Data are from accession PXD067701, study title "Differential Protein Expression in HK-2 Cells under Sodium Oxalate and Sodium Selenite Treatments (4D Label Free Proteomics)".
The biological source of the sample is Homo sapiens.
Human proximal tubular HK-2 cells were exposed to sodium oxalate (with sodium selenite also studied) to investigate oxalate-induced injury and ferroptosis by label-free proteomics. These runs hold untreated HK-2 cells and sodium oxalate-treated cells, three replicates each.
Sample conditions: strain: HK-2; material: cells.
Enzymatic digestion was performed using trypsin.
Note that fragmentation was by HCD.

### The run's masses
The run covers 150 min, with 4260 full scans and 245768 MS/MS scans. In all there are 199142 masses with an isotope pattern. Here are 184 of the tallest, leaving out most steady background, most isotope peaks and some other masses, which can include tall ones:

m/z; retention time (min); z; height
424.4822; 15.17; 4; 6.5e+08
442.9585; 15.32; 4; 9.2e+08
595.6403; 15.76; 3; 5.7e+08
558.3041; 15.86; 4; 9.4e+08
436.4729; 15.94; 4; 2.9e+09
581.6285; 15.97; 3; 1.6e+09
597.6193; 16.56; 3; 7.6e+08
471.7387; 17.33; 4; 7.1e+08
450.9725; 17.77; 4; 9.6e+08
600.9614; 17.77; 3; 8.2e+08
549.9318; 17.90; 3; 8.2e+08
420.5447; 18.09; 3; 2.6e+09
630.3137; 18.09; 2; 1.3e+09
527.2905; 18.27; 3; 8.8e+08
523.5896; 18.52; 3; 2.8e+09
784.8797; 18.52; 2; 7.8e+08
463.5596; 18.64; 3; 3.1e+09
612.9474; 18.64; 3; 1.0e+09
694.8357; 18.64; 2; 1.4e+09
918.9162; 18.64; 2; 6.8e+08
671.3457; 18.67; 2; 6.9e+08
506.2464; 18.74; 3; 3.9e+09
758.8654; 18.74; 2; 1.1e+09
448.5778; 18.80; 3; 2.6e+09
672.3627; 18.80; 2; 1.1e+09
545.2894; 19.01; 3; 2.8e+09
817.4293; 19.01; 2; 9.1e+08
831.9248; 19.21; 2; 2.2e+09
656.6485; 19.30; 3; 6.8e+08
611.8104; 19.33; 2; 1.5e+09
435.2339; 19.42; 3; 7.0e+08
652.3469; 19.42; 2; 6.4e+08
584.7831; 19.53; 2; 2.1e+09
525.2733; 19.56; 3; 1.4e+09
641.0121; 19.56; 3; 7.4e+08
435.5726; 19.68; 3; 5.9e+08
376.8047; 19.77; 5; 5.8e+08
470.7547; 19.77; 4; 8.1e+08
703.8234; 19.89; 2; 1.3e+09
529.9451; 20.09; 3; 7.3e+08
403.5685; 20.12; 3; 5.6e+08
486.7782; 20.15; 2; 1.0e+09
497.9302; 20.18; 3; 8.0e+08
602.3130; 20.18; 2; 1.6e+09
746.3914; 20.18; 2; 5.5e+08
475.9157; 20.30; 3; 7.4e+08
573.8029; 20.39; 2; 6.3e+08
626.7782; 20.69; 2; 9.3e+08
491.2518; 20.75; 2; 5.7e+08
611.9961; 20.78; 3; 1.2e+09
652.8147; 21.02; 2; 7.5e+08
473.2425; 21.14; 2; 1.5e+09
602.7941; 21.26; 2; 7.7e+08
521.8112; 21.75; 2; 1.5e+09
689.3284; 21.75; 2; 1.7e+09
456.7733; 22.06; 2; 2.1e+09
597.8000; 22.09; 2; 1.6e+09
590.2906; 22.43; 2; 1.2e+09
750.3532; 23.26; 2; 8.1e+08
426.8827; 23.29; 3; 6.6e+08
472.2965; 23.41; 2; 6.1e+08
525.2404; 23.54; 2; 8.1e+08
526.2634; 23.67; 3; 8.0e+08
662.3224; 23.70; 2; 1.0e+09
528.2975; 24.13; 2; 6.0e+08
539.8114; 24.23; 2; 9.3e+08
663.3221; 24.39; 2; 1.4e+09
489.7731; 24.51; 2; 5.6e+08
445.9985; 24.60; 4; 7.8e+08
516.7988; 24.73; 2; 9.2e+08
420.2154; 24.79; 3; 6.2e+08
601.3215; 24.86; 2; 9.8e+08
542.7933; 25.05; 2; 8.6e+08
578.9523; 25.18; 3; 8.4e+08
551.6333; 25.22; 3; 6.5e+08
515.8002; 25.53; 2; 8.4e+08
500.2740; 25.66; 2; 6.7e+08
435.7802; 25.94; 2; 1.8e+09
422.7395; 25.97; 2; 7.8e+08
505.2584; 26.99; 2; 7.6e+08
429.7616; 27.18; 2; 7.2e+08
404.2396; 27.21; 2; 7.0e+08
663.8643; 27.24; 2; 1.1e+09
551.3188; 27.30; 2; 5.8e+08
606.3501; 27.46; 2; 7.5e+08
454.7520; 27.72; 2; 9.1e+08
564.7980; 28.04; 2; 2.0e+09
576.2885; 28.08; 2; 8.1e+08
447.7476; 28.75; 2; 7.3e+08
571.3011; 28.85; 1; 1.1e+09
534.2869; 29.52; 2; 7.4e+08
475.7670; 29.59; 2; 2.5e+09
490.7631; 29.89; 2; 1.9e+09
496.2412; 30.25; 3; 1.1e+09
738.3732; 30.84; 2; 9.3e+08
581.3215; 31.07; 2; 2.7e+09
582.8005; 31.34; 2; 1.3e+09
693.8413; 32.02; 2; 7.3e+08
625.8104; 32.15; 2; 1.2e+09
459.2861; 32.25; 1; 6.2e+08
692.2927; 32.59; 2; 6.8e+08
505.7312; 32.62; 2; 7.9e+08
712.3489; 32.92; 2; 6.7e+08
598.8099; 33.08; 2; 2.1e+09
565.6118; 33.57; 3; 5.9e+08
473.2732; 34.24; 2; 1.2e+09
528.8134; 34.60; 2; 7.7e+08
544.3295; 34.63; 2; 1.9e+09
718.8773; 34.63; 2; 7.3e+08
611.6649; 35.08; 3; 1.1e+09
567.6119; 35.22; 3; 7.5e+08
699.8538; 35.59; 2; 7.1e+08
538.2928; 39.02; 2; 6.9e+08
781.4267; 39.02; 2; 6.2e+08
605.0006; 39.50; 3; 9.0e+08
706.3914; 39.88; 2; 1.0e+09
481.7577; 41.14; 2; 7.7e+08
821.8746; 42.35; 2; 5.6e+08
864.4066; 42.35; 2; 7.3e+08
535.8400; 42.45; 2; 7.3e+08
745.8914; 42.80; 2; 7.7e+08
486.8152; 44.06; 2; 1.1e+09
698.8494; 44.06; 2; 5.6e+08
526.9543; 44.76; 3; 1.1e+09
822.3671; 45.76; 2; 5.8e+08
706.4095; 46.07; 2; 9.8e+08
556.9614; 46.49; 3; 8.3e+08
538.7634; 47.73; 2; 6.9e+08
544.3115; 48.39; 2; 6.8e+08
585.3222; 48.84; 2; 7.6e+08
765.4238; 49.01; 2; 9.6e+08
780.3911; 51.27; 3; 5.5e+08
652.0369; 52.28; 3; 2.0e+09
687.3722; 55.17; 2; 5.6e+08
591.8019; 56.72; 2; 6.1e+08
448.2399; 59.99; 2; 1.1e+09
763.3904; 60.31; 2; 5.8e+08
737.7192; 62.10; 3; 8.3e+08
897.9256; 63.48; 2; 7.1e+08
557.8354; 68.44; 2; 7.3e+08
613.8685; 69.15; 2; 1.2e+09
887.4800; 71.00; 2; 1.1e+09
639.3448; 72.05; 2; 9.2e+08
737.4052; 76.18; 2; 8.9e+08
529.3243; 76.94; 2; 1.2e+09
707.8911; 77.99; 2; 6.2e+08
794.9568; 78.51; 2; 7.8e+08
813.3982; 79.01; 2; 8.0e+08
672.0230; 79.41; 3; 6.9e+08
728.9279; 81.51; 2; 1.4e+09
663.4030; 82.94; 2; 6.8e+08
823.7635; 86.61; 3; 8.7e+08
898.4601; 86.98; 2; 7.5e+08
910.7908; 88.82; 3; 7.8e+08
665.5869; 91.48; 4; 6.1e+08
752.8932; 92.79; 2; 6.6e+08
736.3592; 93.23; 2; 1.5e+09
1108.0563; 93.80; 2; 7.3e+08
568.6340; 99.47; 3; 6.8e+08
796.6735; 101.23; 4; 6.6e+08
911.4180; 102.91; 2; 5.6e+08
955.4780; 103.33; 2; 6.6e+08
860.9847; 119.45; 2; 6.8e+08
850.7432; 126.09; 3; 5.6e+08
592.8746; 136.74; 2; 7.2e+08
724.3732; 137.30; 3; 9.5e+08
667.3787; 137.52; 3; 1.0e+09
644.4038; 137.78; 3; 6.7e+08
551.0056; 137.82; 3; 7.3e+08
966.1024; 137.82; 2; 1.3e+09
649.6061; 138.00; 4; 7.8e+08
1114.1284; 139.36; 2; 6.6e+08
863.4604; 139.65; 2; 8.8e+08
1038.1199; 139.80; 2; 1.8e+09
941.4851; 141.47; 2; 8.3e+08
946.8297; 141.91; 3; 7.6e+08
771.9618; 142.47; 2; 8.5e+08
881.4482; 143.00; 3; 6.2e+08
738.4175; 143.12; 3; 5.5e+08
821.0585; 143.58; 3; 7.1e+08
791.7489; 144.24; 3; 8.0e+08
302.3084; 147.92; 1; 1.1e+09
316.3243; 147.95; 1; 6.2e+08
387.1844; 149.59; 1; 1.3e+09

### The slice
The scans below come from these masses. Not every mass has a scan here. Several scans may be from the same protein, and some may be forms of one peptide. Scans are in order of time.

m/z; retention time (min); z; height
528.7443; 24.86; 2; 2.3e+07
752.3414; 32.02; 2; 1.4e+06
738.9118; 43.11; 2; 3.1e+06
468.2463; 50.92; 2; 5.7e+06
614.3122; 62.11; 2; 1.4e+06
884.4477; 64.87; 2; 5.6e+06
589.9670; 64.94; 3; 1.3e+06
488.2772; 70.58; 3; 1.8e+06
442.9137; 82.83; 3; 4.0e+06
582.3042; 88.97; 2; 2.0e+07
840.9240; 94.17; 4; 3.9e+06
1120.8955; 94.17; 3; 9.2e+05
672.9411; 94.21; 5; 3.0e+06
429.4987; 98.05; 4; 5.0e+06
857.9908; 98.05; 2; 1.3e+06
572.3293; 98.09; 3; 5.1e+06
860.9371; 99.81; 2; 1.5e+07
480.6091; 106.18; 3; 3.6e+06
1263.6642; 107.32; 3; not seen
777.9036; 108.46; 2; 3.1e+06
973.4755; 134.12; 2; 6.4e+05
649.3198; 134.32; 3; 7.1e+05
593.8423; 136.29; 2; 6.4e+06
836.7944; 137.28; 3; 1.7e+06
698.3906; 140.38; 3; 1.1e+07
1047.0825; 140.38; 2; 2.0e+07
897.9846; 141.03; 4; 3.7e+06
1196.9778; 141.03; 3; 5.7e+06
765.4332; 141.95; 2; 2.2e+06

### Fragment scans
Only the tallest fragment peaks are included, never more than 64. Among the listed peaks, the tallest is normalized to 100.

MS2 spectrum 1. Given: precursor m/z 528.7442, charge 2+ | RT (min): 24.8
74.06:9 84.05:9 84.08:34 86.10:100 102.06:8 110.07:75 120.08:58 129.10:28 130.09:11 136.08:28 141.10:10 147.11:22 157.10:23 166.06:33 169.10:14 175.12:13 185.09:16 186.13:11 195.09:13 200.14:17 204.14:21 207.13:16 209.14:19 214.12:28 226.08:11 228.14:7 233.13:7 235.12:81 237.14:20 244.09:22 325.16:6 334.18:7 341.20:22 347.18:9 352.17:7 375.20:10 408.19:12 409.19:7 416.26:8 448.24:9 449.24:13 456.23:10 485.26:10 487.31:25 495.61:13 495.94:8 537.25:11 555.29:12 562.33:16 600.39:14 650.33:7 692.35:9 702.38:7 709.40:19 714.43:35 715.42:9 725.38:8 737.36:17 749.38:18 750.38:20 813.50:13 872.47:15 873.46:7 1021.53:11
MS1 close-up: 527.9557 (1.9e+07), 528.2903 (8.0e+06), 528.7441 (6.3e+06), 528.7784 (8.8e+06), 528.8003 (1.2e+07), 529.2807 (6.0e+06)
Identified fragments: {"147.11": "y1 +K", "408.19": "y3 +TC[Carbamidomethyl]", "650.33": "y5 +IE", "737.36": "y6 +S", "129.10": "y1-H2O", "130.09": "y1-NH3", "74.06": "immonium T", "84.05": "immonium E-H2O", "84.08": "immonium K-NH3", "86.10": "immonium L/I", "102.06": "immonium E", "120.08": "immonium F"}
Sequences that fit:
1. DGFSIETC[Carbamidomethyl]K (prob. 65%)
Source protein: Calpain-2 catalytic subunit (CAPN2, P17655), if the peptide is right

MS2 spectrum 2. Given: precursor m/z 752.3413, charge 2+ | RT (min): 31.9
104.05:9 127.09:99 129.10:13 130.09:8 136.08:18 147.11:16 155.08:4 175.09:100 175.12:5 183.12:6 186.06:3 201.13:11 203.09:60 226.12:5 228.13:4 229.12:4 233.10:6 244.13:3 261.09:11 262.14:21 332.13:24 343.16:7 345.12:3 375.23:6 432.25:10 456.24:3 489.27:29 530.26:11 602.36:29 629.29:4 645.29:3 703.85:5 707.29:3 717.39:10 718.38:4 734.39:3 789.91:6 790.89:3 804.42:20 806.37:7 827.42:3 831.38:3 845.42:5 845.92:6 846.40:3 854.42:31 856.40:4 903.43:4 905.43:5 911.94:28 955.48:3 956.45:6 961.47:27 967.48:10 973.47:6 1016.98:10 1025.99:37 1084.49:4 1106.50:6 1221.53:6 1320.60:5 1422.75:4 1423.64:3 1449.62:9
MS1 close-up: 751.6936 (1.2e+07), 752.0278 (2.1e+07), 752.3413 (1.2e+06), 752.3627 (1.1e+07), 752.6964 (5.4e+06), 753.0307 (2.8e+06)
Identified fragments: {"175.12": "y1 +R", "530.26": "y4 +PEE", "645.29": "y5 +D", "973.47": "y8 +NTI", "345.12": "b3 +C[Carbamidomethyl]PS", "956.45": "y8-NH3"}
Sequences that fit:
1. C[Carbamidomethyl]PSWNTIDPEER (prob. 55%)
Source protein: Calpain-2 catalytic subunit (CAPN2, P17655), if the peptide is right

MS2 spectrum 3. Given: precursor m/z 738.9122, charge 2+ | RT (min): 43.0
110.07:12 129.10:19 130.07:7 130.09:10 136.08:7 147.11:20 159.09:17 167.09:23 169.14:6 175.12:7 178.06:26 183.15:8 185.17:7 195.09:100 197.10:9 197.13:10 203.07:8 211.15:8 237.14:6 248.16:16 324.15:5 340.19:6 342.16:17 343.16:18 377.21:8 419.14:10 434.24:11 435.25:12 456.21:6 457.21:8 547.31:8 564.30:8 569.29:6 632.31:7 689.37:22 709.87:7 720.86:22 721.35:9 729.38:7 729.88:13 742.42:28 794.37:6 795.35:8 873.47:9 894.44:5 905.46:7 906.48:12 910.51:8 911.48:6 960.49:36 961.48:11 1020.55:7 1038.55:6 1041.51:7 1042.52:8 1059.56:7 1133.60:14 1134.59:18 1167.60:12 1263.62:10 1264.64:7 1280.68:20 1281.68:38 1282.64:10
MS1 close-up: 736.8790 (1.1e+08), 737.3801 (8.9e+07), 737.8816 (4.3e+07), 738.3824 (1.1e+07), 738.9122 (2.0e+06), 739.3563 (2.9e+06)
Identified fragments: {"147.11": "y1 +K", "377.21": "y3 +TE", "547.31": "y5 +GI", "910.51": "y8 +TYV", "1038.55": "y9 +Q", "1167.60": "y10 +E", "1280.68": "y11 +L", "689.37": "y12(2+) +P", "197.13": "b2 +VP", "129.10": "y1-H2O", "130.09": "y1-NH3", "1020.55": "y9-H2O", "169.14": "a2", "136.08": "immonium Y"}
Sequences that fit:
1. VPLEQTYVGITEK (prob. 99%)
Source protein: U5 small nuclear ribonucleoprotein 200 kDa helicase (SNRNP200, O75643)

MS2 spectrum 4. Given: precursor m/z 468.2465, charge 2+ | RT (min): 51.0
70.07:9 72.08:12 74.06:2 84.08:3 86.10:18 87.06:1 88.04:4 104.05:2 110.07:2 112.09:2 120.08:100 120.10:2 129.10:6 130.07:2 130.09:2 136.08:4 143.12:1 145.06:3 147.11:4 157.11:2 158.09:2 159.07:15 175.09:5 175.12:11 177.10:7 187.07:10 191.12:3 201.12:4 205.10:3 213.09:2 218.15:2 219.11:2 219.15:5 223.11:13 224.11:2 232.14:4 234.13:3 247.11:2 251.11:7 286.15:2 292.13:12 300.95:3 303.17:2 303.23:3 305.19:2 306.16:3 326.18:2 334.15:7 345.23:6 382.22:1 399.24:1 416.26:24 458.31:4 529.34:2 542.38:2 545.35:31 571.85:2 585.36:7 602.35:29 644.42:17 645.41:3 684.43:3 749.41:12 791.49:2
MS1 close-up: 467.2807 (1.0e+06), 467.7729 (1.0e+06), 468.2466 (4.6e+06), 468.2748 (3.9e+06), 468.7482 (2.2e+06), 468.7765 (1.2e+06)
Identified fragments: {"175.12": "y1 +R", "303.17": "y2 +Q", "416.26": "y3 +L", "602.35": "y4 +W", "749.41": "y5 +F", "187.07": "b2 +DA", "157.11": "y1-H2O", "158.09": "y1-NH3", "286.15": "y2-NH3", "88.04": "a1", "86.10": "immonium L/I", "112.09": "immonium R-NH3", "120.08": "immonium F"}
Sequences that fit:
1. DAFWLQR (prob. 98%)
Source protein: U5 small nuclear ribonucleoprotein 200 kDa helicase (SNRNP200, O75643)

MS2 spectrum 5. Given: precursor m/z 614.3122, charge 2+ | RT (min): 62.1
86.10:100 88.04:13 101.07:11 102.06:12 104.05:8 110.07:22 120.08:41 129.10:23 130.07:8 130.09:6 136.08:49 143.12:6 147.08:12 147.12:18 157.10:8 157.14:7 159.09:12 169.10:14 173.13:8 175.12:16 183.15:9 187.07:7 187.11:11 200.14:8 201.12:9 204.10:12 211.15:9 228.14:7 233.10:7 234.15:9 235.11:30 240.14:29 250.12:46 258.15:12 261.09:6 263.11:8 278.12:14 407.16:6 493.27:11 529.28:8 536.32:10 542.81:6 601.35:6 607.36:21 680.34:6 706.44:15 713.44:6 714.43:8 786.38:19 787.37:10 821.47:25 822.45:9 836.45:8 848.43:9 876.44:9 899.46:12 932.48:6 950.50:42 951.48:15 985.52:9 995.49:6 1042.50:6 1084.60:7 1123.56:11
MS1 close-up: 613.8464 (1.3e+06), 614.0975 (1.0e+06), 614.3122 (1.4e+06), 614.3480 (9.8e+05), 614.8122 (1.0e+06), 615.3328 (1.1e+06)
Identified fragments: {"175.12": "y1 +R", "536.32": "y4 +TFL", "607.36": "y5 +A", "706.44": "y6 +V", "821.47": "y7 +D", "950.50": "y8 +E", "278.12": "b2 +NY", "407.16": "b3 +E", "261.09": "b2-NH3", "250.12": "a2", "86.10": "immonium L/I", "88.04": "immonium D", "102.06": "immonium E", "120.08": "immonium F", "136.08": "immonium Y"}
Sequences that fit:
1. NYEDVATFLR (prob. 99%)
Source protein: U5 small nuclear ribonucleoprotein 200 kDa helicase (SNRNP200, O75643)

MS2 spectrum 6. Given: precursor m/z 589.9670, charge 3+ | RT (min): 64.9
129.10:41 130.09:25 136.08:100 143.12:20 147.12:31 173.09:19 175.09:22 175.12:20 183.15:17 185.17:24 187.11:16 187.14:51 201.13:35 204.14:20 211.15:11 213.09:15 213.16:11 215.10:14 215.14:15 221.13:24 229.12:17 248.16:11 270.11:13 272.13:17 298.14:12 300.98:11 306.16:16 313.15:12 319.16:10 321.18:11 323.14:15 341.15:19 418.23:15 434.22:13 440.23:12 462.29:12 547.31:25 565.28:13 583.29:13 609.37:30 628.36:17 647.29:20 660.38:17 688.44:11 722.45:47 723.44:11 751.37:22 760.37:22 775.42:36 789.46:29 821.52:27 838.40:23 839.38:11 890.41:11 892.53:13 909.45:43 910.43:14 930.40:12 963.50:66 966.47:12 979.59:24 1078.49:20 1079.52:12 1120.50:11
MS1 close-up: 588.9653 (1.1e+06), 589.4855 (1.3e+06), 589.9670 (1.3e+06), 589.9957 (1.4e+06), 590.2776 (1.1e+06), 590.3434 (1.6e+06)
Identified fragments: {"147.12": "y1 +K", "321.18": "y3 +SS", "751.37": "y7", "838.40": "y8 +S", "909.45": "y9 +A", "647.29": "b6", "760.37": "b7 +L", "129.10": "y1-H2O", "130.09": "y1-NH3", "547.31": "y5-H2O"}
Sequences that fit:
1. C[Carbamidomethyl]TLSANLVASGELMSSK (prob. 90%)
Source protein: U5 small nuclear ribonucleoprotein 200 kDa helicase (SNRNP200, O75643)

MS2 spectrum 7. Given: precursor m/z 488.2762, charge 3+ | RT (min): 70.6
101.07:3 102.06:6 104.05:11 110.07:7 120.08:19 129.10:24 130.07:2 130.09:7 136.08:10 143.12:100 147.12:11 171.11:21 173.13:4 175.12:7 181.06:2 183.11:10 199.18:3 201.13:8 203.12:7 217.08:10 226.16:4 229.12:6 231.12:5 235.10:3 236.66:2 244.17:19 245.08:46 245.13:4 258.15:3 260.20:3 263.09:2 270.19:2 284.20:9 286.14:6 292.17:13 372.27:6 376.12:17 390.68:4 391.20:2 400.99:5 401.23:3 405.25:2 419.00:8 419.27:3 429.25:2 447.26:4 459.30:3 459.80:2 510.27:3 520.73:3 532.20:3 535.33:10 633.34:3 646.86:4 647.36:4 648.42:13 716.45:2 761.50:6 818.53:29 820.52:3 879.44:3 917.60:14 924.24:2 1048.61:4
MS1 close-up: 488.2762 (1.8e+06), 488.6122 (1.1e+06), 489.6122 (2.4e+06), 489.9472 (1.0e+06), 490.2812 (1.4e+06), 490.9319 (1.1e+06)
Identified fragments: {"147.12": "y1 +K", "244.17": "y2 +P", "372.27": "y3 +K", "535.33": "y4 +Y", "648.42": "y5 +I", "761.50": "y6 +I", "818.53": "y7 +G", "917.60": "y8 +V", "459.30": "y8(2+)", "646.86": "y11(2+) +DEM", "171.11": "b2 +GI", "286.14": "b3 +D", "129.10": "y1-H2O", "130.09": "y1-NH3", "143.12": "a2", "258.15": "a3", "201.13": "internal ID-CO", "203.12": "internal MV-CO", "217.08": "internal DE-CO", "229.12": "internal ID", "231.12": "internal MV", "245.08": "internal DE", "284.20": "internal GII", "292.17": "internal YK", "376.12": "internal DEM", "447.26": "internal GIIY", "102.06": "immonium E", "104.05": "immonium M", "136.08": "immonium Y", "647.36": "y11(2+) iso1"}
Sequences that fit:
1. GIDEMVGIIYKPK (prob. 99%)
Source protein: U5 small nuclear ribonucleoprotein 200 kDa helicase (SNRNP200, O75643)

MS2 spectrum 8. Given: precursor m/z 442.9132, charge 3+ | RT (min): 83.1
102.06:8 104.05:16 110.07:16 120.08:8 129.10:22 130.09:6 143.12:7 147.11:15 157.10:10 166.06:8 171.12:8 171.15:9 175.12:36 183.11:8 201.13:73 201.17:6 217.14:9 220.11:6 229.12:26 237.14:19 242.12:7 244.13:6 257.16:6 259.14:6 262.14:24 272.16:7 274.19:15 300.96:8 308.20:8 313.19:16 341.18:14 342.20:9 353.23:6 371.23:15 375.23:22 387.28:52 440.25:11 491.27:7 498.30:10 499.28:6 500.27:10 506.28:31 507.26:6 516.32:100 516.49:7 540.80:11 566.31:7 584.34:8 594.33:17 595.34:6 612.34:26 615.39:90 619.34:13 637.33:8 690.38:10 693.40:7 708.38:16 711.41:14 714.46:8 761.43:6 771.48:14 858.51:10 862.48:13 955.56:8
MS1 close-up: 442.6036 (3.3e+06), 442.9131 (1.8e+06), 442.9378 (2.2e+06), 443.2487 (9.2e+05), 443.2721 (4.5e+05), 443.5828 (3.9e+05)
Identified fragments: {"147.11": "y1 +K", "262.14": "y2 +D", "375.23": "y3 +L", "506.28": "y4 +M", "619.34": "y5 +L", "690.38": "y6 +A", "761.43": "y7 +A", "862.48": "y8 +T", "500.27": "y9(2+) +H", "229.12": "b2 +DL", "566.31": "b5 +VHT", "637.33": "b6 +A", "708.38": "b7 +A", "129.10": "y1-H2O", "130.09": "y1-NH3", "244.13": "y2-H2O", "491.27": "y9-H2O(2+)", "540.80": "y10-H2O(2+)", "201.13": "a2", "104.05": "immonium M", "110.07": "immonium H"}
Sequences that fit:
1. DLVHTAALMLDK (prob. 99%)
Source protein: U5 small nuclear ribonucleoprotein 200 kDa helicase (SNRNP200, O75643)

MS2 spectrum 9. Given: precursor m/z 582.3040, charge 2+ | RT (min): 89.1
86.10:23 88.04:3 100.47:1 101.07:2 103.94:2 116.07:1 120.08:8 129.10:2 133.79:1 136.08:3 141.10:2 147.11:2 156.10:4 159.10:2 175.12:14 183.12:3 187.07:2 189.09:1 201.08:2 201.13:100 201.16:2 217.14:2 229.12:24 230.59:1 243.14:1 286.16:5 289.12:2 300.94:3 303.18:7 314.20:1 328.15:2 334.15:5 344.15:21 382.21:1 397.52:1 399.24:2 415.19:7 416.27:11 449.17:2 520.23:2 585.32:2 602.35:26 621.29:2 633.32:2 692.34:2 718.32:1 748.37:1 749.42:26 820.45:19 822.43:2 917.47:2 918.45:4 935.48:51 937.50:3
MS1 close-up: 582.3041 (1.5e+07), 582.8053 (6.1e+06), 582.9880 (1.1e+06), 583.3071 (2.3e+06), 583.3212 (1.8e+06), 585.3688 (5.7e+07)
Against scan 4, this peptide measures about 228.11 Da heavier. The peaks in common include scan 4's y1, y2, y3, y4 and y5. Moved by the same mass: that scan's b2 to 415.19 (b4 here).
Identified fragments: {"175.12": "y1 +R", "303.18": "y2 +Q", "416.27": "y3 +L", "602.35": "y4 +W", "749.42": "y5 +F", "820.45": "y6 +A", "935.48": "y7 +D", "229.12": "b2 +DI", "344.15": "b3 +D", "415.19": "b4 +A", "286.16": "y2-NH3", "399.24": "y3-NH3", "585.32": "y4-NH3", "917.47": "y7-H2O", "918.45": "y7-NH3", "88.04": "a1", "201.13": "a2", "187.07": "internal DA", "520.23": "internal DAFW", "86.10": "immonium L/I", "101.07": "immonium Q", "120.08": "immonium F", "159.10": "immonium W"}
Sequences that fit:
1. DIDAFWLQR (prob. 99%)
Source protein: U5 small nuclear ribonucleoprotein 200 kDa helicase (SNRNP200, O75643)

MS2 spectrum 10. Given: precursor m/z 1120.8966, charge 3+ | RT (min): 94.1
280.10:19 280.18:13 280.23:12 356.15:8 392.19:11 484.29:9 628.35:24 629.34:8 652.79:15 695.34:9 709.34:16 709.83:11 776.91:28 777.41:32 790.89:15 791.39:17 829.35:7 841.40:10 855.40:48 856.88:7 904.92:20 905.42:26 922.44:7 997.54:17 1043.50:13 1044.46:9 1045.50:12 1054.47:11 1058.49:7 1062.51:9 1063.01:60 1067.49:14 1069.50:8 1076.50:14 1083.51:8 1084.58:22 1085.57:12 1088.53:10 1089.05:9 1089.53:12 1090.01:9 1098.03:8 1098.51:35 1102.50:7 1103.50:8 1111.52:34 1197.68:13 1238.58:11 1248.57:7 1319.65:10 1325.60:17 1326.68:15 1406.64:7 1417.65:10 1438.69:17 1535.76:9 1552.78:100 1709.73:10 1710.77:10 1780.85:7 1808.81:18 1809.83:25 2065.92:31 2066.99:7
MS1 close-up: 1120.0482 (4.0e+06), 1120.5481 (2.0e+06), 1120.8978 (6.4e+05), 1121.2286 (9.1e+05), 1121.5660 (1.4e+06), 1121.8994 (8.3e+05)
Identified fragments: {"484.29": "y4", "997.54": "y9", "1084.58": "y10 +S", "1197.68": "y11 +L", "1326.68": "y12 +E", "1552.78": "y14 +PE", "776.91": "y14(2+)", "829.35": "b7", "652.79": "b12(2+)", "1417.65": "b13 +I", "709.34": "b13(2+)", "1709.73": "b15 +YE", "855.40": "b15(2+)", "1808.81": "b16 +V", "904.92": "b16(2+)", "1325.60": "b24(2+)", "1438.69": "y13-NH3", "1535.76": "y14-NH3", "777.41": "y14(2+) iso1", "905.42": "b16(2+) iso1"}
Sequences that fit:
1. KMGEDMHTIGFGIYEVPEELSGQTNIHLSK (prob. 90%)
Source protein: Calpain-2 catalytic subunit (CAPN2, P17655)

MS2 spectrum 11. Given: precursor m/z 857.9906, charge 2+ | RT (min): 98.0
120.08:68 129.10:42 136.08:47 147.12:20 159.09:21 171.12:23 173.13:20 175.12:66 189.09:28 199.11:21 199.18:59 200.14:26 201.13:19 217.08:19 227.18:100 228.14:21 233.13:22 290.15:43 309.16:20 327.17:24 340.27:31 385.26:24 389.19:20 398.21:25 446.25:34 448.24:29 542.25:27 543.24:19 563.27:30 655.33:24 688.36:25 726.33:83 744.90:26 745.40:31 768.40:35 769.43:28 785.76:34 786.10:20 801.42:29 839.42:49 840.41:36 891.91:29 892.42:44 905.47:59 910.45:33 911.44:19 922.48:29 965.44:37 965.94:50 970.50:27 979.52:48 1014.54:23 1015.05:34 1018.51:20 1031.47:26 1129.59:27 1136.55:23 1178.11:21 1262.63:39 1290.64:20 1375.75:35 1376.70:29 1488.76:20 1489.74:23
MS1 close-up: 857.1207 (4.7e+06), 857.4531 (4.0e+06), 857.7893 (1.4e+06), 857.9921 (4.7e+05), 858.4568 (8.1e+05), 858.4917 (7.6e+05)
Identified fragments: {"175.12": "y1 +R", "290.15": "y2 +D", "542.25": "y4 +HD", "655.33": "y5 +L", "768.40": "y6 +L", "905.47": "y7 +H", "1262.63": "y10 +DEI", "688.36": "y11(2+) +L", "1488.76": "y12 +I", "744.90": "y12(2+)", "801.42": "y13(2+) +I", "227.18": "b2 +LI", "340.27": "b3 +I", "1129.59": "y9-H2O", "199.18": "a2", "745.40": "y12(2+) iso1"}
Sequences that fit:
1. LIILDEIHLLHDDR (prob. 99%)
Source protein: U5 small nuclear ribonucleoprotein 200 kDa helicase (SNRNP200, O75643)

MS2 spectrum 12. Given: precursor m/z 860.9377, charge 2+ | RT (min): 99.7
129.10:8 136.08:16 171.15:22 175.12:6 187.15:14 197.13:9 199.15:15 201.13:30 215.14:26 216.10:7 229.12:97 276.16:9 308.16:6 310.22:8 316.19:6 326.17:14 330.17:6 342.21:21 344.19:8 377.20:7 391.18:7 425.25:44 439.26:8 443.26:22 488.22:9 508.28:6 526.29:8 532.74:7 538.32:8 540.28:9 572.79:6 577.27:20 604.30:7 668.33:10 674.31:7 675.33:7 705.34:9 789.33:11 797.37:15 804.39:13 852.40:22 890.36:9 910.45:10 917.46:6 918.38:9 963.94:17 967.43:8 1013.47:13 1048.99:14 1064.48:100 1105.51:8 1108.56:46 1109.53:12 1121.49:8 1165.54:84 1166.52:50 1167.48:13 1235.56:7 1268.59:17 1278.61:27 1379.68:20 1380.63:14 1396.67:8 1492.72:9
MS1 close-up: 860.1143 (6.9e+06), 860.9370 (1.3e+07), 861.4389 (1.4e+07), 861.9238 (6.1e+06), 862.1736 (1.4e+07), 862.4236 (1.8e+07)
Identified fragments: {"276.16": "y2 +EK", "391.18": "y3 +D", "577.27": "y4 +W", "705.34": "y5 +Q", "852.40": "y6 +F", "967.43": "y7 +D", "1064.48": "y8 +P", "532.74": "y8(2+)", "1165.54": "y9 +T", "1278.61": "y10 +I", "1379.68": "y11 +T", "229.12": "b2 +VE", "342.21": "b3 +L", "443.26": "b4 +T", "129.10": "y1-H2O", "425.25": "b4-H2O", "538.32": "b5-H2O", "201.13": "a2", "187.15": "internal LT-CO", "197.13": "internal LT-H2O", "215.14": "internal LT", "316.19": "internal TIT", "326.17": "internal ELT-H2O", "344.19": "internal ELT", "488.22": "internal PDFQ", "789.33": "internal PDFQWD"}
Sequences that fit:
1. VELTITPDFQWDEK (prob. 99%)
Source protein: U5 small nuclear ribonucleoprotein 200 kDa helicase (SNRNP200, O75643)
Likely co-fragmented peptide: VVYGGGAAEISC[Carbamidomethyl]ALAVSQEADKC[Carbamidomethyl]PTLEQYAMR (4+), giving y1 175.12, b2 199.15, y5 668.33, y6 797.37, b9 804.39, y9 1108.56, y10 1268.59

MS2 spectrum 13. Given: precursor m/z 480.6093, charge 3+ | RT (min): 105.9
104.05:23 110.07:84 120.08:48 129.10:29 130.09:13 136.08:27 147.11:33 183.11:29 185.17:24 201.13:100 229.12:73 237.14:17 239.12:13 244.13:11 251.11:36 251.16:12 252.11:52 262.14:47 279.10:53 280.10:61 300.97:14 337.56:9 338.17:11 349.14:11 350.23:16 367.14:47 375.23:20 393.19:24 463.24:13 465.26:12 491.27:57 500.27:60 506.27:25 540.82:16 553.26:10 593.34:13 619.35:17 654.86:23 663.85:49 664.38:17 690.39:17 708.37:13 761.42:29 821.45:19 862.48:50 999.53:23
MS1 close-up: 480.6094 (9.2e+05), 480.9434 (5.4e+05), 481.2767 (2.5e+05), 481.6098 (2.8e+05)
Relative to scan 8, this peptide measures about 113.09 Da heavier. Recurring here: that scan's y1, y2, y3, y4, y5, y7, y8 and y9(2+). Moved by the same mass: that scan's b7 to 821.45 (b8 here).
Identified fragments: {"147.11": "y1 +K", "262.14": "y2 +D", "375.23": "y3 +L", "506.27": "y4 +M", "619.35": "y5 +L", "690.39": "y6 +A", "761.42": "y7 +A", "862.48": "y8 +T", "999.53": "y9 +H", "500.27": "y9(2+)", "663.85": "y12(2+) +DLV", "229.12": "b2 +LD", "821.45": "b8", "129.10": "y1-H2O", "130.09": "y1-NH3", "244.13": "y2-H2O", "491.27": "y9-H2O(2+)", "654.86": "y12-H2O(2+)", "201.13": "a2", "104.05": "immonium M", "110.07": "immonium H"}
Sequences that fit:
1. LDLVHTAALMLDK (prob. 99%)
Source protein: U5 small nuclear ribonucleoprotein 200 kDa helicase (SNRNP200, O75643)

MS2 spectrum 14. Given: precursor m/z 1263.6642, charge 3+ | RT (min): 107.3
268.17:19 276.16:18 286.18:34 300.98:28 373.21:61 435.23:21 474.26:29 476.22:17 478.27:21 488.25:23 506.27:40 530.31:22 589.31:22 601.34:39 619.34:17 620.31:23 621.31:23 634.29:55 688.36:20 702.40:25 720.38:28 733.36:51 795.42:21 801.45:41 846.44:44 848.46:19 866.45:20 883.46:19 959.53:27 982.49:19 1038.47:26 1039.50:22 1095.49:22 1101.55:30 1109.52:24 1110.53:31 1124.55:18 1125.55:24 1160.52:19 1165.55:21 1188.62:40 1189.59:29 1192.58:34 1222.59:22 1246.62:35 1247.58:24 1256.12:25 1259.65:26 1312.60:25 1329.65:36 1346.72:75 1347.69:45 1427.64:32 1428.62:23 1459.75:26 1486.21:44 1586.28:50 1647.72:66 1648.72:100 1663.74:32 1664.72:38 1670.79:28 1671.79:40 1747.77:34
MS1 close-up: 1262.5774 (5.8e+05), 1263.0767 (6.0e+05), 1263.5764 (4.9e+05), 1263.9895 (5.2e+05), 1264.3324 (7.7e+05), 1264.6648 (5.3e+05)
Identified fragments: {"276.16": "y2 +EK", "373.21": "y3 +P", "474.26": "y4 +T", "634.29": "y5 +C[Carbamidomethyl]", "733.36": "y6 +V", "846.44": "y7 +I", "959.53": "y8 +I", "1188.62": "y10 +TQ", "1259.65": "y11 +A", "1346.72": "y12 +S", "1192.58": "y20(2+)", "286.18": "b3 +LAT", "506.27": "b5 +YG", "619.34": "b6 +I", "720.38": "b7 +T", "1165.55": "b21(2+)", "1329.65": "y12-NH3", "268.17": "b3-H2O", "488.25": "b5-H2O", "601.34": "b6-H2O", "702.40": "b7-H2O", "801.45": "b8-H2O", "883.46": "b17-H2O(2+)", "478.27": "a5"}
Sequences that fit:
1. LATYGITVAELTGDHQLC[Carbamidomethyl]KEEISATQIIVC[Carbamidomethyl]TPEK (prob. 90%)
Source protein: U5 small nuclear ribonucleoprotein 200 kDa helicase (SNRNP200, O75643)

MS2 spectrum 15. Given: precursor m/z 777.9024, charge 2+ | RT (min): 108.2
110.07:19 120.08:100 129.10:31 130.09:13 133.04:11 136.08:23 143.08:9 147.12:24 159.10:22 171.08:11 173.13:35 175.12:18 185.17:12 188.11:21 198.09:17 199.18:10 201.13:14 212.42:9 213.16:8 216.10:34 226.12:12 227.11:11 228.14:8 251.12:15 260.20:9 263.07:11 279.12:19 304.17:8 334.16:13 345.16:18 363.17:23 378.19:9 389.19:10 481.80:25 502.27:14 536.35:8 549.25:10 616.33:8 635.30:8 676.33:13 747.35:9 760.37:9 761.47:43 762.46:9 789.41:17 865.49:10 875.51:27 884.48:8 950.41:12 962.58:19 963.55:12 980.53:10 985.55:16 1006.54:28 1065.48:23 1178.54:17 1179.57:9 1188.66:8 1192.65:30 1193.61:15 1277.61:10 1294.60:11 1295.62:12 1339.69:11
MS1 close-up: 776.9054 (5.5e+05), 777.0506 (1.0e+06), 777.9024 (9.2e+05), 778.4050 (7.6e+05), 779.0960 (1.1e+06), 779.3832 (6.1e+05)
Identified fragments: {"147.12": "y1 +K", "260.20": "y2 +I", "536.35": "y4 +YL", "761.47": "y6 +PQ", "875.51": "y7 +N", "1006.54": "y8 +M", "1192.65": "y9 +W", "1339.69": "y10 +F", "216.10": "b2 +NT", "363.17": "b3 +F", "549.25": "b4 +W", "1295.62": "b10", "129.10": "y1-H2O", "130.09": "y1-NH3", "198.09": "b2-H2O", "345.16": "b3-H2O", "1277.61": "b10-H2O", "188.11": "a2", "389.19": "internal PQY", "502.27": "internal PQYL", "120.08": "immonium F", "136.08": "immonium Y", "159.10": "immonium W"}
Sequences that fit:
1. NTFWMNPQYLIK (prob. 99%)
Source protein: Calpain-2 catalytic subunit (CAPN2, P17655)

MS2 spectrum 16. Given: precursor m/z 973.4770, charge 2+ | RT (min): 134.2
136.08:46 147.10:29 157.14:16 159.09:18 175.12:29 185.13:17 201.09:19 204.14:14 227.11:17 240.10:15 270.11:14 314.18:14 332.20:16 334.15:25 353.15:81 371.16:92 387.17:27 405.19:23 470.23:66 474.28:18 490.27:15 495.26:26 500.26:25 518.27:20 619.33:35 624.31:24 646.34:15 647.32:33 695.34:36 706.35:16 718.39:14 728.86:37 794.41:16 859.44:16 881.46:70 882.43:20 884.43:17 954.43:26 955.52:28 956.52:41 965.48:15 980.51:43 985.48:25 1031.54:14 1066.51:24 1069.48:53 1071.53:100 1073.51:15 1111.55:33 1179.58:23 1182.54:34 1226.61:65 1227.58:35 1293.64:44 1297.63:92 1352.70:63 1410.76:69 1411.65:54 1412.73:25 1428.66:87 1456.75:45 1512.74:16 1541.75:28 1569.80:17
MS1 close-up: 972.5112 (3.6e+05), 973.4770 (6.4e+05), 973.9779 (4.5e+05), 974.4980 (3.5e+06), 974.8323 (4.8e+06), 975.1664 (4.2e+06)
Identified fragments: {"175.12": "y1 +R", "619.33": "y6", "718.39": "y7 +V", "881.46": "y8 +Y", "980.51": "y9 +V", "1111.55": "y10 +M", "1226.61": "y11 +D", "1297.63": "y12 +A", "1541.75": "y14 +LM", "334.15": "b3 +EGF", "405.19": "b4 +A", "518.27": "b5 +L", "1428.66": "b13", "1411.65": "y13-NH3", "387.17": "b4-H2O", "500.26": "b5-H2O", "490.27": "a5", "332.20": "internal FAL", "136.08": "immonium Y"}
Sequences that fit:
1. EGFALMADMVYVTQSAGR (prob. 99%)
Source protein: U5 small nuclear ribonucleoprotein 200 kDa helicase (SNRNP200, O75643)

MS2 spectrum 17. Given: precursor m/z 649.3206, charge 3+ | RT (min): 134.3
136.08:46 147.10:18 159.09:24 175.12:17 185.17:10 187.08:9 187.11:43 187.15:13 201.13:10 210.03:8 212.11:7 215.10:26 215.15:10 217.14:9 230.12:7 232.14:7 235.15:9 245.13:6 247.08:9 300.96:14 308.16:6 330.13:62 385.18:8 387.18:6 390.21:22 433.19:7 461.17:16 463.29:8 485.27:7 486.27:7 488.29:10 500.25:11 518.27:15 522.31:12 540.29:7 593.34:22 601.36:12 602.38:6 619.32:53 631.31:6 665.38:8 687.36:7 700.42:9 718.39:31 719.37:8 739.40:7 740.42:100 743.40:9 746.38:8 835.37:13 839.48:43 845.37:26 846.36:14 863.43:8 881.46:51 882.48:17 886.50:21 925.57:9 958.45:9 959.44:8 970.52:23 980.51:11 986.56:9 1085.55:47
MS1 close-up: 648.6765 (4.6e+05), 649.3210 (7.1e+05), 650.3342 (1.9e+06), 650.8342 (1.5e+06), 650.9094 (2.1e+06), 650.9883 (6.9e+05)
The same neutral mass as scan 16, at another charge and at about the same time. Recurring here: that scan's b5, y1, y6, y7, y8 and y9.
Identified fragments: {"175.12": "y1 +R", "232.14": "y2 +G", "390.21": "y4 +SA", "619.32": "y6 +TQ", "718.39": "y7 +V", "881.46": "y8 +Y", "980.51": "y9 +V", "187.08": "b2 +EG", "518.27": "b5 +FAL", "835.37": "b8 +MAD", "863.43": "y8-H2O", "387.18": "b4-H2O", "500.25": "b5-H2O", "136.08": "immonium Y"}
Sequences that fit:
1. EGFALMADMVYVTQSAGR (prob. 99%)
Source protein: U5 small nuclear ribonucleoprotein 200 kDa helicase (SNRNP200, O75643)

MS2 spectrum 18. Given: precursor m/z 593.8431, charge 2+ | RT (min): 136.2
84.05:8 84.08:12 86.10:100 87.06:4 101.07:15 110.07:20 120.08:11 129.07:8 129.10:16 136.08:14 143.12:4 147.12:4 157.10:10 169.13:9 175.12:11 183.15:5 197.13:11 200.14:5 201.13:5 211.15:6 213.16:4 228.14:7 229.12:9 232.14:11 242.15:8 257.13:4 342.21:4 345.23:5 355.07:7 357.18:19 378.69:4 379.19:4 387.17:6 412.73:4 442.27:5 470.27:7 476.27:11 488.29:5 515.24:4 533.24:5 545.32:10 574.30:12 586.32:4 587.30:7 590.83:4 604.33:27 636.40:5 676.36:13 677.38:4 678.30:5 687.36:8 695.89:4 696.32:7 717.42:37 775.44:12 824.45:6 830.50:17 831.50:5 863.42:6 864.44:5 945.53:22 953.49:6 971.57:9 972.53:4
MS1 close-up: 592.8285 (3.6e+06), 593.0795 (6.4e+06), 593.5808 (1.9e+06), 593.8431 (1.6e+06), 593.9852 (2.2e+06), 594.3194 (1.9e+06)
Identified fragments: {"175.12": "y1 +R", "232.14": "y2 +G", "345.23": "y3 +L", "476.27": "y4 +M", "604.33": "y5 +Q", "717.42": "y6 +L", "830.50": "y7 +I", "945.53": "y8 +D", "129.07": "b2 +GA", "242.15": "b3 +L", "357.18": "b4 +D", "470.27": "b5 +I", "587.30": "y5-NH3", "824.45": "b8-H2O", "101.07": "a2", "442.27": "a5", "84.05": "immonium Q-NH3", "86.10": "immonium L/I"}
Sequences that fit:
1. GALDILQMLGR (prob. 99%)
Source protein: U5 small nuclear ribonucleoprotein 200 kDa helicase (SNRNP200, O75643)

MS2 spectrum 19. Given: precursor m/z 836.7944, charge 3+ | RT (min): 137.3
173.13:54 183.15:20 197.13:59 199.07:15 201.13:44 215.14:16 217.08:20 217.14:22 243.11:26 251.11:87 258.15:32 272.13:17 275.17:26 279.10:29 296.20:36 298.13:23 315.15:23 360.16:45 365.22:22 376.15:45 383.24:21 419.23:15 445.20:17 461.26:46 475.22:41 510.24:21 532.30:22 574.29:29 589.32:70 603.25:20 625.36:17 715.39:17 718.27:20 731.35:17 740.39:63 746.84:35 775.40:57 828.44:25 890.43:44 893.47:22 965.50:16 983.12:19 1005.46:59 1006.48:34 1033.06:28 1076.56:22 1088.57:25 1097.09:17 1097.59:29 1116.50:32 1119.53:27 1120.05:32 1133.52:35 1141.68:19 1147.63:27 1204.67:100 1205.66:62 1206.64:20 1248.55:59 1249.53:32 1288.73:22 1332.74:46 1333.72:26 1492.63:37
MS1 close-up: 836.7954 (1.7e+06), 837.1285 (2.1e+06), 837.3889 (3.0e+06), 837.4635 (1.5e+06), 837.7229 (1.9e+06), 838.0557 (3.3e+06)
Identified fragments: {"893.47": "y7", "1204.67": "y10 +PTL", "1332.74": "y11 +K", "1033.06": "y17(2+)", "1097.09": "y18(2+) +Q", "217.08": "b2 +DT", "1088.57": "y18-NH3(2+)", "199.07": "b2-H2O", "1097.59": "y18(2+) iso1"}
Sequences that fit:
1. DTVQTYNQLLKPTLSEIELFR (prob. 65%)
Source protein: U5 small nuclear ribonucleoprotein 200 kDa helicase (SNRNP200, O75643), if the peptide is right

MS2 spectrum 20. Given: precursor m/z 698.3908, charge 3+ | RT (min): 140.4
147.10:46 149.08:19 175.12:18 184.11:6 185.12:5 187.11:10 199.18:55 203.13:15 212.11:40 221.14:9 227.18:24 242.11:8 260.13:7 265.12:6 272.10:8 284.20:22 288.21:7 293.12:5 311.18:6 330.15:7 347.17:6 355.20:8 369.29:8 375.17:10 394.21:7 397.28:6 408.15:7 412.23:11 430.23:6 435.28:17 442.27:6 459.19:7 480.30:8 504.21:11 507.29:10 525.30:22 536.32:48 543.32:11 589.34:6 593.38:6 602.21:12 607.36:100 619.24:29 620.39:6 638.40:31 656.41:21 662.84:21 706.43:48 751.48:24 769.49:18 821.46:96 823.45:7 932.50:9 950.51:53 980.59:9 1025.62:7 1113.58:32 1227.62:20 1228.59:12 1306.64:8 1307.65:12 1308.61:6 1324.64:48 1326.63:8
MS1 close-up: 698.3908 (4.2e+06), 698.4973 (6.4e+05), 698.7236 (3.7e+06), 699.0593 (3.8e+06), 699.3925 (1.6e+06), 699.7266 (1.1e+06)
Relative to scan 5, this peptide measures about 865.54 Da heavier. Recurring here: that scan's y1, y4, y5, y6, y7 and y8.
Identified fragments: {"175.12": "y1 +R", "288.21": "y2 +L", "435.28": "y3 +F", "536.32": "y4 +T", "607.36": "y5 +A", "706.43": "y6 +V", "821.46": "y7 +D", "950.51": "y8 +E", "1113.58": "y9 +Y", "1227.62": "y10 +N", "662.84": "y11(2+) +P", "227.18": "b2 +LI", "284.20": "b3 +G", "656.41": "b7", "769.49": "b8 +L", "980.59": "b10 +PN", "1307.65": "y11-NH3", "638.40": "b7-H2O", "751.48": "b8-H2O", "199.18": "a2", "184.11": "internal PN-CO", "212.11": "internal PN", "242.11": "internal SAT-H2O", "260.13": "internal SAT", "265.12": "internal YE-CO", "293.12": "internal YE", "375.17": "internal PNY", "408.15": "internal YED", "504.21": "internal PNYE", "619.24": "internal PNYED"}
Sequences that fit:
1. LIGLSATLPNYEDVATFLR (prob. 99%)
Source protein: U5 small nuclear ribonucleoprotein 200 kDa helicase (SNRNP200, O75643)

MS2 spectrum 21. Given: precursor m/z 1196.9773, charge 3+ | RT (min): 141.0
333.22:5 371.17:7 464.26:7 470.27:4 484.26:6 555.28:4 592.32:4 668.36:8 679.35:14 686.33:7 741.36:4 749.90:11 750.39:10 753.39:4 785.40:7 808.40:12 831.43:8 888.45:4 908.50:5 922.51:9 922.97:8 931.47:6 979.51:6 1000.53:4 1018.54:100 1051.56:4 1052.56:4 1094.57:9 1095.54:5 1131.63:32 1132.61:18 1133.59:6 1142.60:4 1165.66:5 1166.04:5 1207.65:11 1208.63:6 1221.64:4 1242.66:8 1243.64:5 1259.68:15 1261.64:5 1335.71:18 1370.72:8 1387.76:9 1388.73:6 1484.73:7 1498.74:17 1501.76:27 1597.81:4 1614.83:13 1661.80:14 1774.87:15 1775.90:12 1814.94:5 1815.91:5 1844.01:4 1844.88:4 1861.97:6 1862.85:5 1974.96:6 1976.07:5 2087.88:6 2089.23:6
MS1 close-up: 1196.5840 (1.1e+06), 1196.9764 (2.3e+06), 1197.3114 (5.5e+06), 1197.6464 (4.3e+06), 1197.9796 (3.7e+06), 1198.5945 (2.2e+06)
Identified fragments: {"333.22": "y3 +VSK", "464.26": "y4 +M", "592.32": "y5 +Q", "679.35": "y6 +S", "808.40": "y7 +E", "1018.54": "y9 +PI", "1131.63": "y10 +L", "1259.68": "y11 +Q", "1387.76": "y12 +Q", "1501.76": "y13 +N", "1614.83": "y14 +L", "470.27": "b5", "908.50": "b9", "1094.57": "b11 +GE", "1207.65": "b12 +L", "1335.71": "b13 +Q", "668.36": "b13(2+)", "1498.74": "b14 +Y", "749.90": "b14(2+)", "1661.80": "b15 +Y", "831.43": "b15(2+)", "1861.97": "b17 +LS", "931.47": "b17(2+)", "1000.53": "y9-H2O", "1242.66": "y11-NH3", "1370.72": "y12-NH3", "1484.73": "y13-NH3", "1597.81": "y14-NH3", "741.36": "b14-NH3(2+)", "1844.88": "b17-NH3", "922.97": "b17-NH3(2+)", "979.51": "b18-NH3(2+)", "371.17": "internal NQQ", "484.26": "internal LNQQ", "686.33": "internal PIESQM"}
Sequences that fit:
1. GEGILITSHGELQYYLSLLNQQLPIESQMVSK (prob. 99%)
Source protein: U5 small nuclear ribonucleoprotein 200 kDa helicase (SNRNP200, O75643)

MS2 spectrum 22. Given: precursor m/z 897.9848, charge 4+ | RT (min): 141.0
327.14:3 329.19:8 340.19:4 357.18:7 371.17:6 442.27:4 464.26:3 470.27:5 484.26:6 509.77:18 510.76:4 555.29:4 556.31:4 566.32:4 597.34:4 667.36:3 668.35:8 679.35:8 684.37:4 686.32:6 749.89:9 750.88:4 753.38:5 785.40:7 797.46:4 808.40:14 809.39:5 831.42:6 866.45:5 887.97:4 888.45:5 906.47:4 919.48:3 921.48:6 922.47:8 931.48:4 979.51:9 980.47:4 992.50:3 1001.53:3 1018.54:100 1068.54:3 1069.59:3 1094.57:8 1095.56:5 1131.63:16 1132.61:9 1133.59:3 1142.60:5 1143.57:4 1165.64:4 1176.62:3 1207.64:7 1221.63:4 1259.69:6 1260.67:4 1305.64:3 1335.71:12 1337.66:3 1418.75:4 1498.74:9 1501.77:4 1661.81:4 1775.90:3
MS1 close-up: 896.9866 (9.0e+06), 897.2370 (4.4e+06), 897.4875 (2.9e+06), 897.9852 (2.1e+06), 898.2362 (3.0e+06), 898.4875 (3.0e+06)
The same neutral mass as scan 21, at another charge and at about the same time. The peaks in common include scan 21's b17(2+), y4, y6, y7, y9, y10, y11 and y13.
Identified fragments: {"464.26": "y4", "679.35": "y6 +SQ", "808.40": "y7 +E", "921.48": "y8 +I", "1018.54": "y9 +P", "509.77": "y9(2+)", "1131.63": "y10 +L", "566.32": "y10(2+)", "1259.69": "y11 +Q", "1501.77": "y13 +NQ", "357.18": "b4", "470.27": "b5 +L", "1094.57": "b11", "1207.64": "b12 +L", "1335.71": "b13 +Q", "668.35": "b13(2+)", "749.89": "b14(2+) +Y", "1661.81": "b15 +Y", "831.42": "b15(2+)", "887.97": "b16(2+) +L", "931.48": "b17(2+) +S", "1165.64": "b21(2+)", "1001.53": "y9-NH3", "922.47": "b17-H2O(2+)", "979.51": "b18-NH3(2+)", "329.19": "a4", "442.27": "a5", "327.14": "internal YY", "340.19": "internal PIE", "371.17": "internal NQQ", "484.26": "internal LNQQ", "686.32": "internal PIESQM"}
Sequences that fit:
1. GEGILITSHGELQYYLSLLNQQLPIESQMVSK (prob. 99%)
Source protein: U5 small nuclear ribonucleoprotein 200 kDa helicase (SNRNP200, O75643)

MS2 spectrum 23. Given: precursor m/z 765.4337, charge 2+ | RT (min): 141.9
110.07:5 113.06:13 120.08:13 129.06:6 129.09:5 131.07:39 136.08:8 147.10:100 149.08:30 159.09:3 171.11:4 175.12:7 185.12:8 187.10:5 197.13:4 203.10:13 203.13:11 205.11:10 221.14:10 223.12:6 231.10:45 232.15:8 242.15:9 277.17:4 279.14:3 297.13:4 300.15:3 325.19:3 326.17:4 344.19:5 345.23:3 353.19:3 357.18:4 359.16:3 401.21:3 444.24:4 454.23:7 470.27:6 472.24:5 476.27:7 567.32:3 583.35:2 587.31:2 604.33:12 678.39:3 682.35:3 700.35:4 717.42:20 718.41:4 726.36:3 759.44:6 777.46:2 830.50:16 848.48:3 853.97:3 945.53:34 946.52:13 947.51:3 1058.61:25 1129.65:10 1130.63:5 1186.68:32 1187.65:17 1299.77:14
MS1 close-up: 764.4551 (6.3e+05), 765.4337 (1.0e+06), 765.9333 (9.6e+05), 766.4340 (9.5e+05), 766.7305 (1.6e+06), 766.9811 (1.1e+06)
Compared with scan 18, this peptide measures about 343.18 Da heavier. Shared peaks include scan 18's y1, y2, y3, y4, y5, y6, y7 and y8. Moved by the same mass: scan 18's b2 to 472.24 (b5 here), b4 to 700.35 (b7 here).
Identified fragments: {"175.12": "y1 +R", "232.15": "y2 +G", "345.23": "y3 +L", "476.27": "y4 +M", "604.33": "y5 +Q", "717.42": "y6 +L", "830.50": "y7 +I", "945.53": "y8 +D", "1058.61": "y9 +L", "1129.65": "y10 +A", "1186.68": "y11 +G", "1299.77": "y12 +L", "231.10": "b2 +TE", "344.19": "b3 +L", "401.21": "b4 +G", "472.24": "b5 +A", "700.35": "b7 +LD", "587.31": "y5-NH3", "326.17": "b3-H2O", "454.23": "b5-H2O", "567.32": "b6-H2O", "682.35": "b7-H2O", "203.10": "a2", "242.15": "internal LGA", "357.18": "internal GALD", "470.27": "internal DILQ"}
Sequences that fit:
1. TELGALDILQMLGR (prob. 99%)
Source protein: U5 small nuclear ribonucleoprotein 200 kDa helicase (SNRNP200, O75643)

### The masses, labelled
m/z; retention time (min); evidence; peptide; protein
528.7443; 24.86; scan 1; DGFSIETC[Carbamidomethyl]K (uncertain); CAPN2, if the peptide is right
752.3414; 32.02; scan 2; C[Carbamidomethyl]PSWNTIDPEER (uncertain); CAPN2, if the peptide is right
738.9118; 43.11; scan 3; VPLEQTYVGITEK; SNRNP200
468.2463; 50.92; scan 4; DAFWLQR; SNRNP200
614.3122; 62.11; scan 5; NYEDVATFLR; SNRNP200
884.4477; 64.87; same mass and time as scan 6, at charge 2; C[Carbamidomethyl]TLSANLVASGELMSSK; SNRNP200
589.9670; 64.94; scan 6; C[Carbamidomethyl]TLSANLVASGELMSSK; SNRNP200
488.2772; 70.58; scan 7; GIDEMVGIIYKPK; SNRNP200
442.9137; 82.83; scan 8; DLVHTAALMLDK; SNRNP200
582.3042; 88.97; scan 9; DIDAFWLQR; SNRNP200
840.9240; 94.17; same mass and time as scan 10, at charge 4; KMGEDMHTIGFGIYEVPEELSGQTNIHLSK; CAPN2
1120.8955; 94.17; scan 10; KMGEDMHTIGFGIYEVPEELSGQTNIHLSK; CAPN2
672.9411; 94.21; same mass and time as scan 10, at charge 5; KMGEDMHTIGFGIYEVPEELSGQTNIHLSK; CAPN2
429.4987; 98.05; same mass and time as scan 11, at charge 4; LIILDEIHLLHDDR; SNRNP200
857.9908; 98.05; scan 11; LIILDEIHLLHDDR; SNRNP200
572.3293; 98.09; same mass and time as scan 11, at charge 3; LIILDEIHLLHDDR; SNRNP200
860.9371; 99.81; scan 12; VELTITPDFQWDEK; SNRNP200
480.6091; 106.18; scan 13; LDLVHTAALMLDK; SNRNP200
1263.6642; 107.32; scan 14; LATYGITVAELTGDHQLC[Carbamidomethyl]KEEISATQIIVC[Carbamidomethyl]TPEK; SNRNP200
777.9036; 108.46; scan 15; NTFWMNPQYLIK; CAPN2
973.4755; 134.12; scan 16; EGFALMADMVYVTQSAGR; SNRNP200
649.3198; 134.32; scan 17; EGFALMADMVYVTQSAGR; SNRNP200
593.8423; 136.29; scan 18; GALDILQMLGR; SNRNP200
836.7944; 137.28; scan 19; DTVQTYNQLLKPTLSEIELFR (uncertain); SNRNP200, if the peptide is right
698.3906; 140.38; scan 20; LIGLSATLPNYEDVATFLR; SNRNP200
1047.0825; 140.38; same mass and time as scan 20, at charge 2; LIGLSATLPNYEDVATFLR; SNRNP200
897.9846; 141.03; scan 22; GEGILITSHGELQYYLSLLNQQLPIESQMVSK; SNRNP200
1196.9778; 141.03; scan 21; GEGILITSHGELQYYLSLLNQQLPIESQMVSK; SNRNP200
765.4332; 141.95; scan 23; TELGALDILQMLGR; SNRNP200

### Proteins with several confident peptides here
- Scans 3, 4, 5, 6, 7, 8, 9, 11, 12, 13, 14, 16, 17, 18, 20, 21, 22 and 23: 16 peptides of U5 small nuclear ribonucleoprotein 200 kDa helicase (SNRNP200, O75643). These scans cover residues 93-105, 238-254, 262-270, 559-592, 611-624, 648-666, 683-695, 842-855, 865-896, 954-966, 1073-1090 and 1200-1213 of its 2136 residues. Scan 19 may belong here too.
- Scans 10 and 15: 2 peptides of Calpain-2 catalytic subunit (CAPN2, P17655). These scans cover residues 379-390 and 421-450 of its 700 residues. Scans 1 and 2 may belong here too.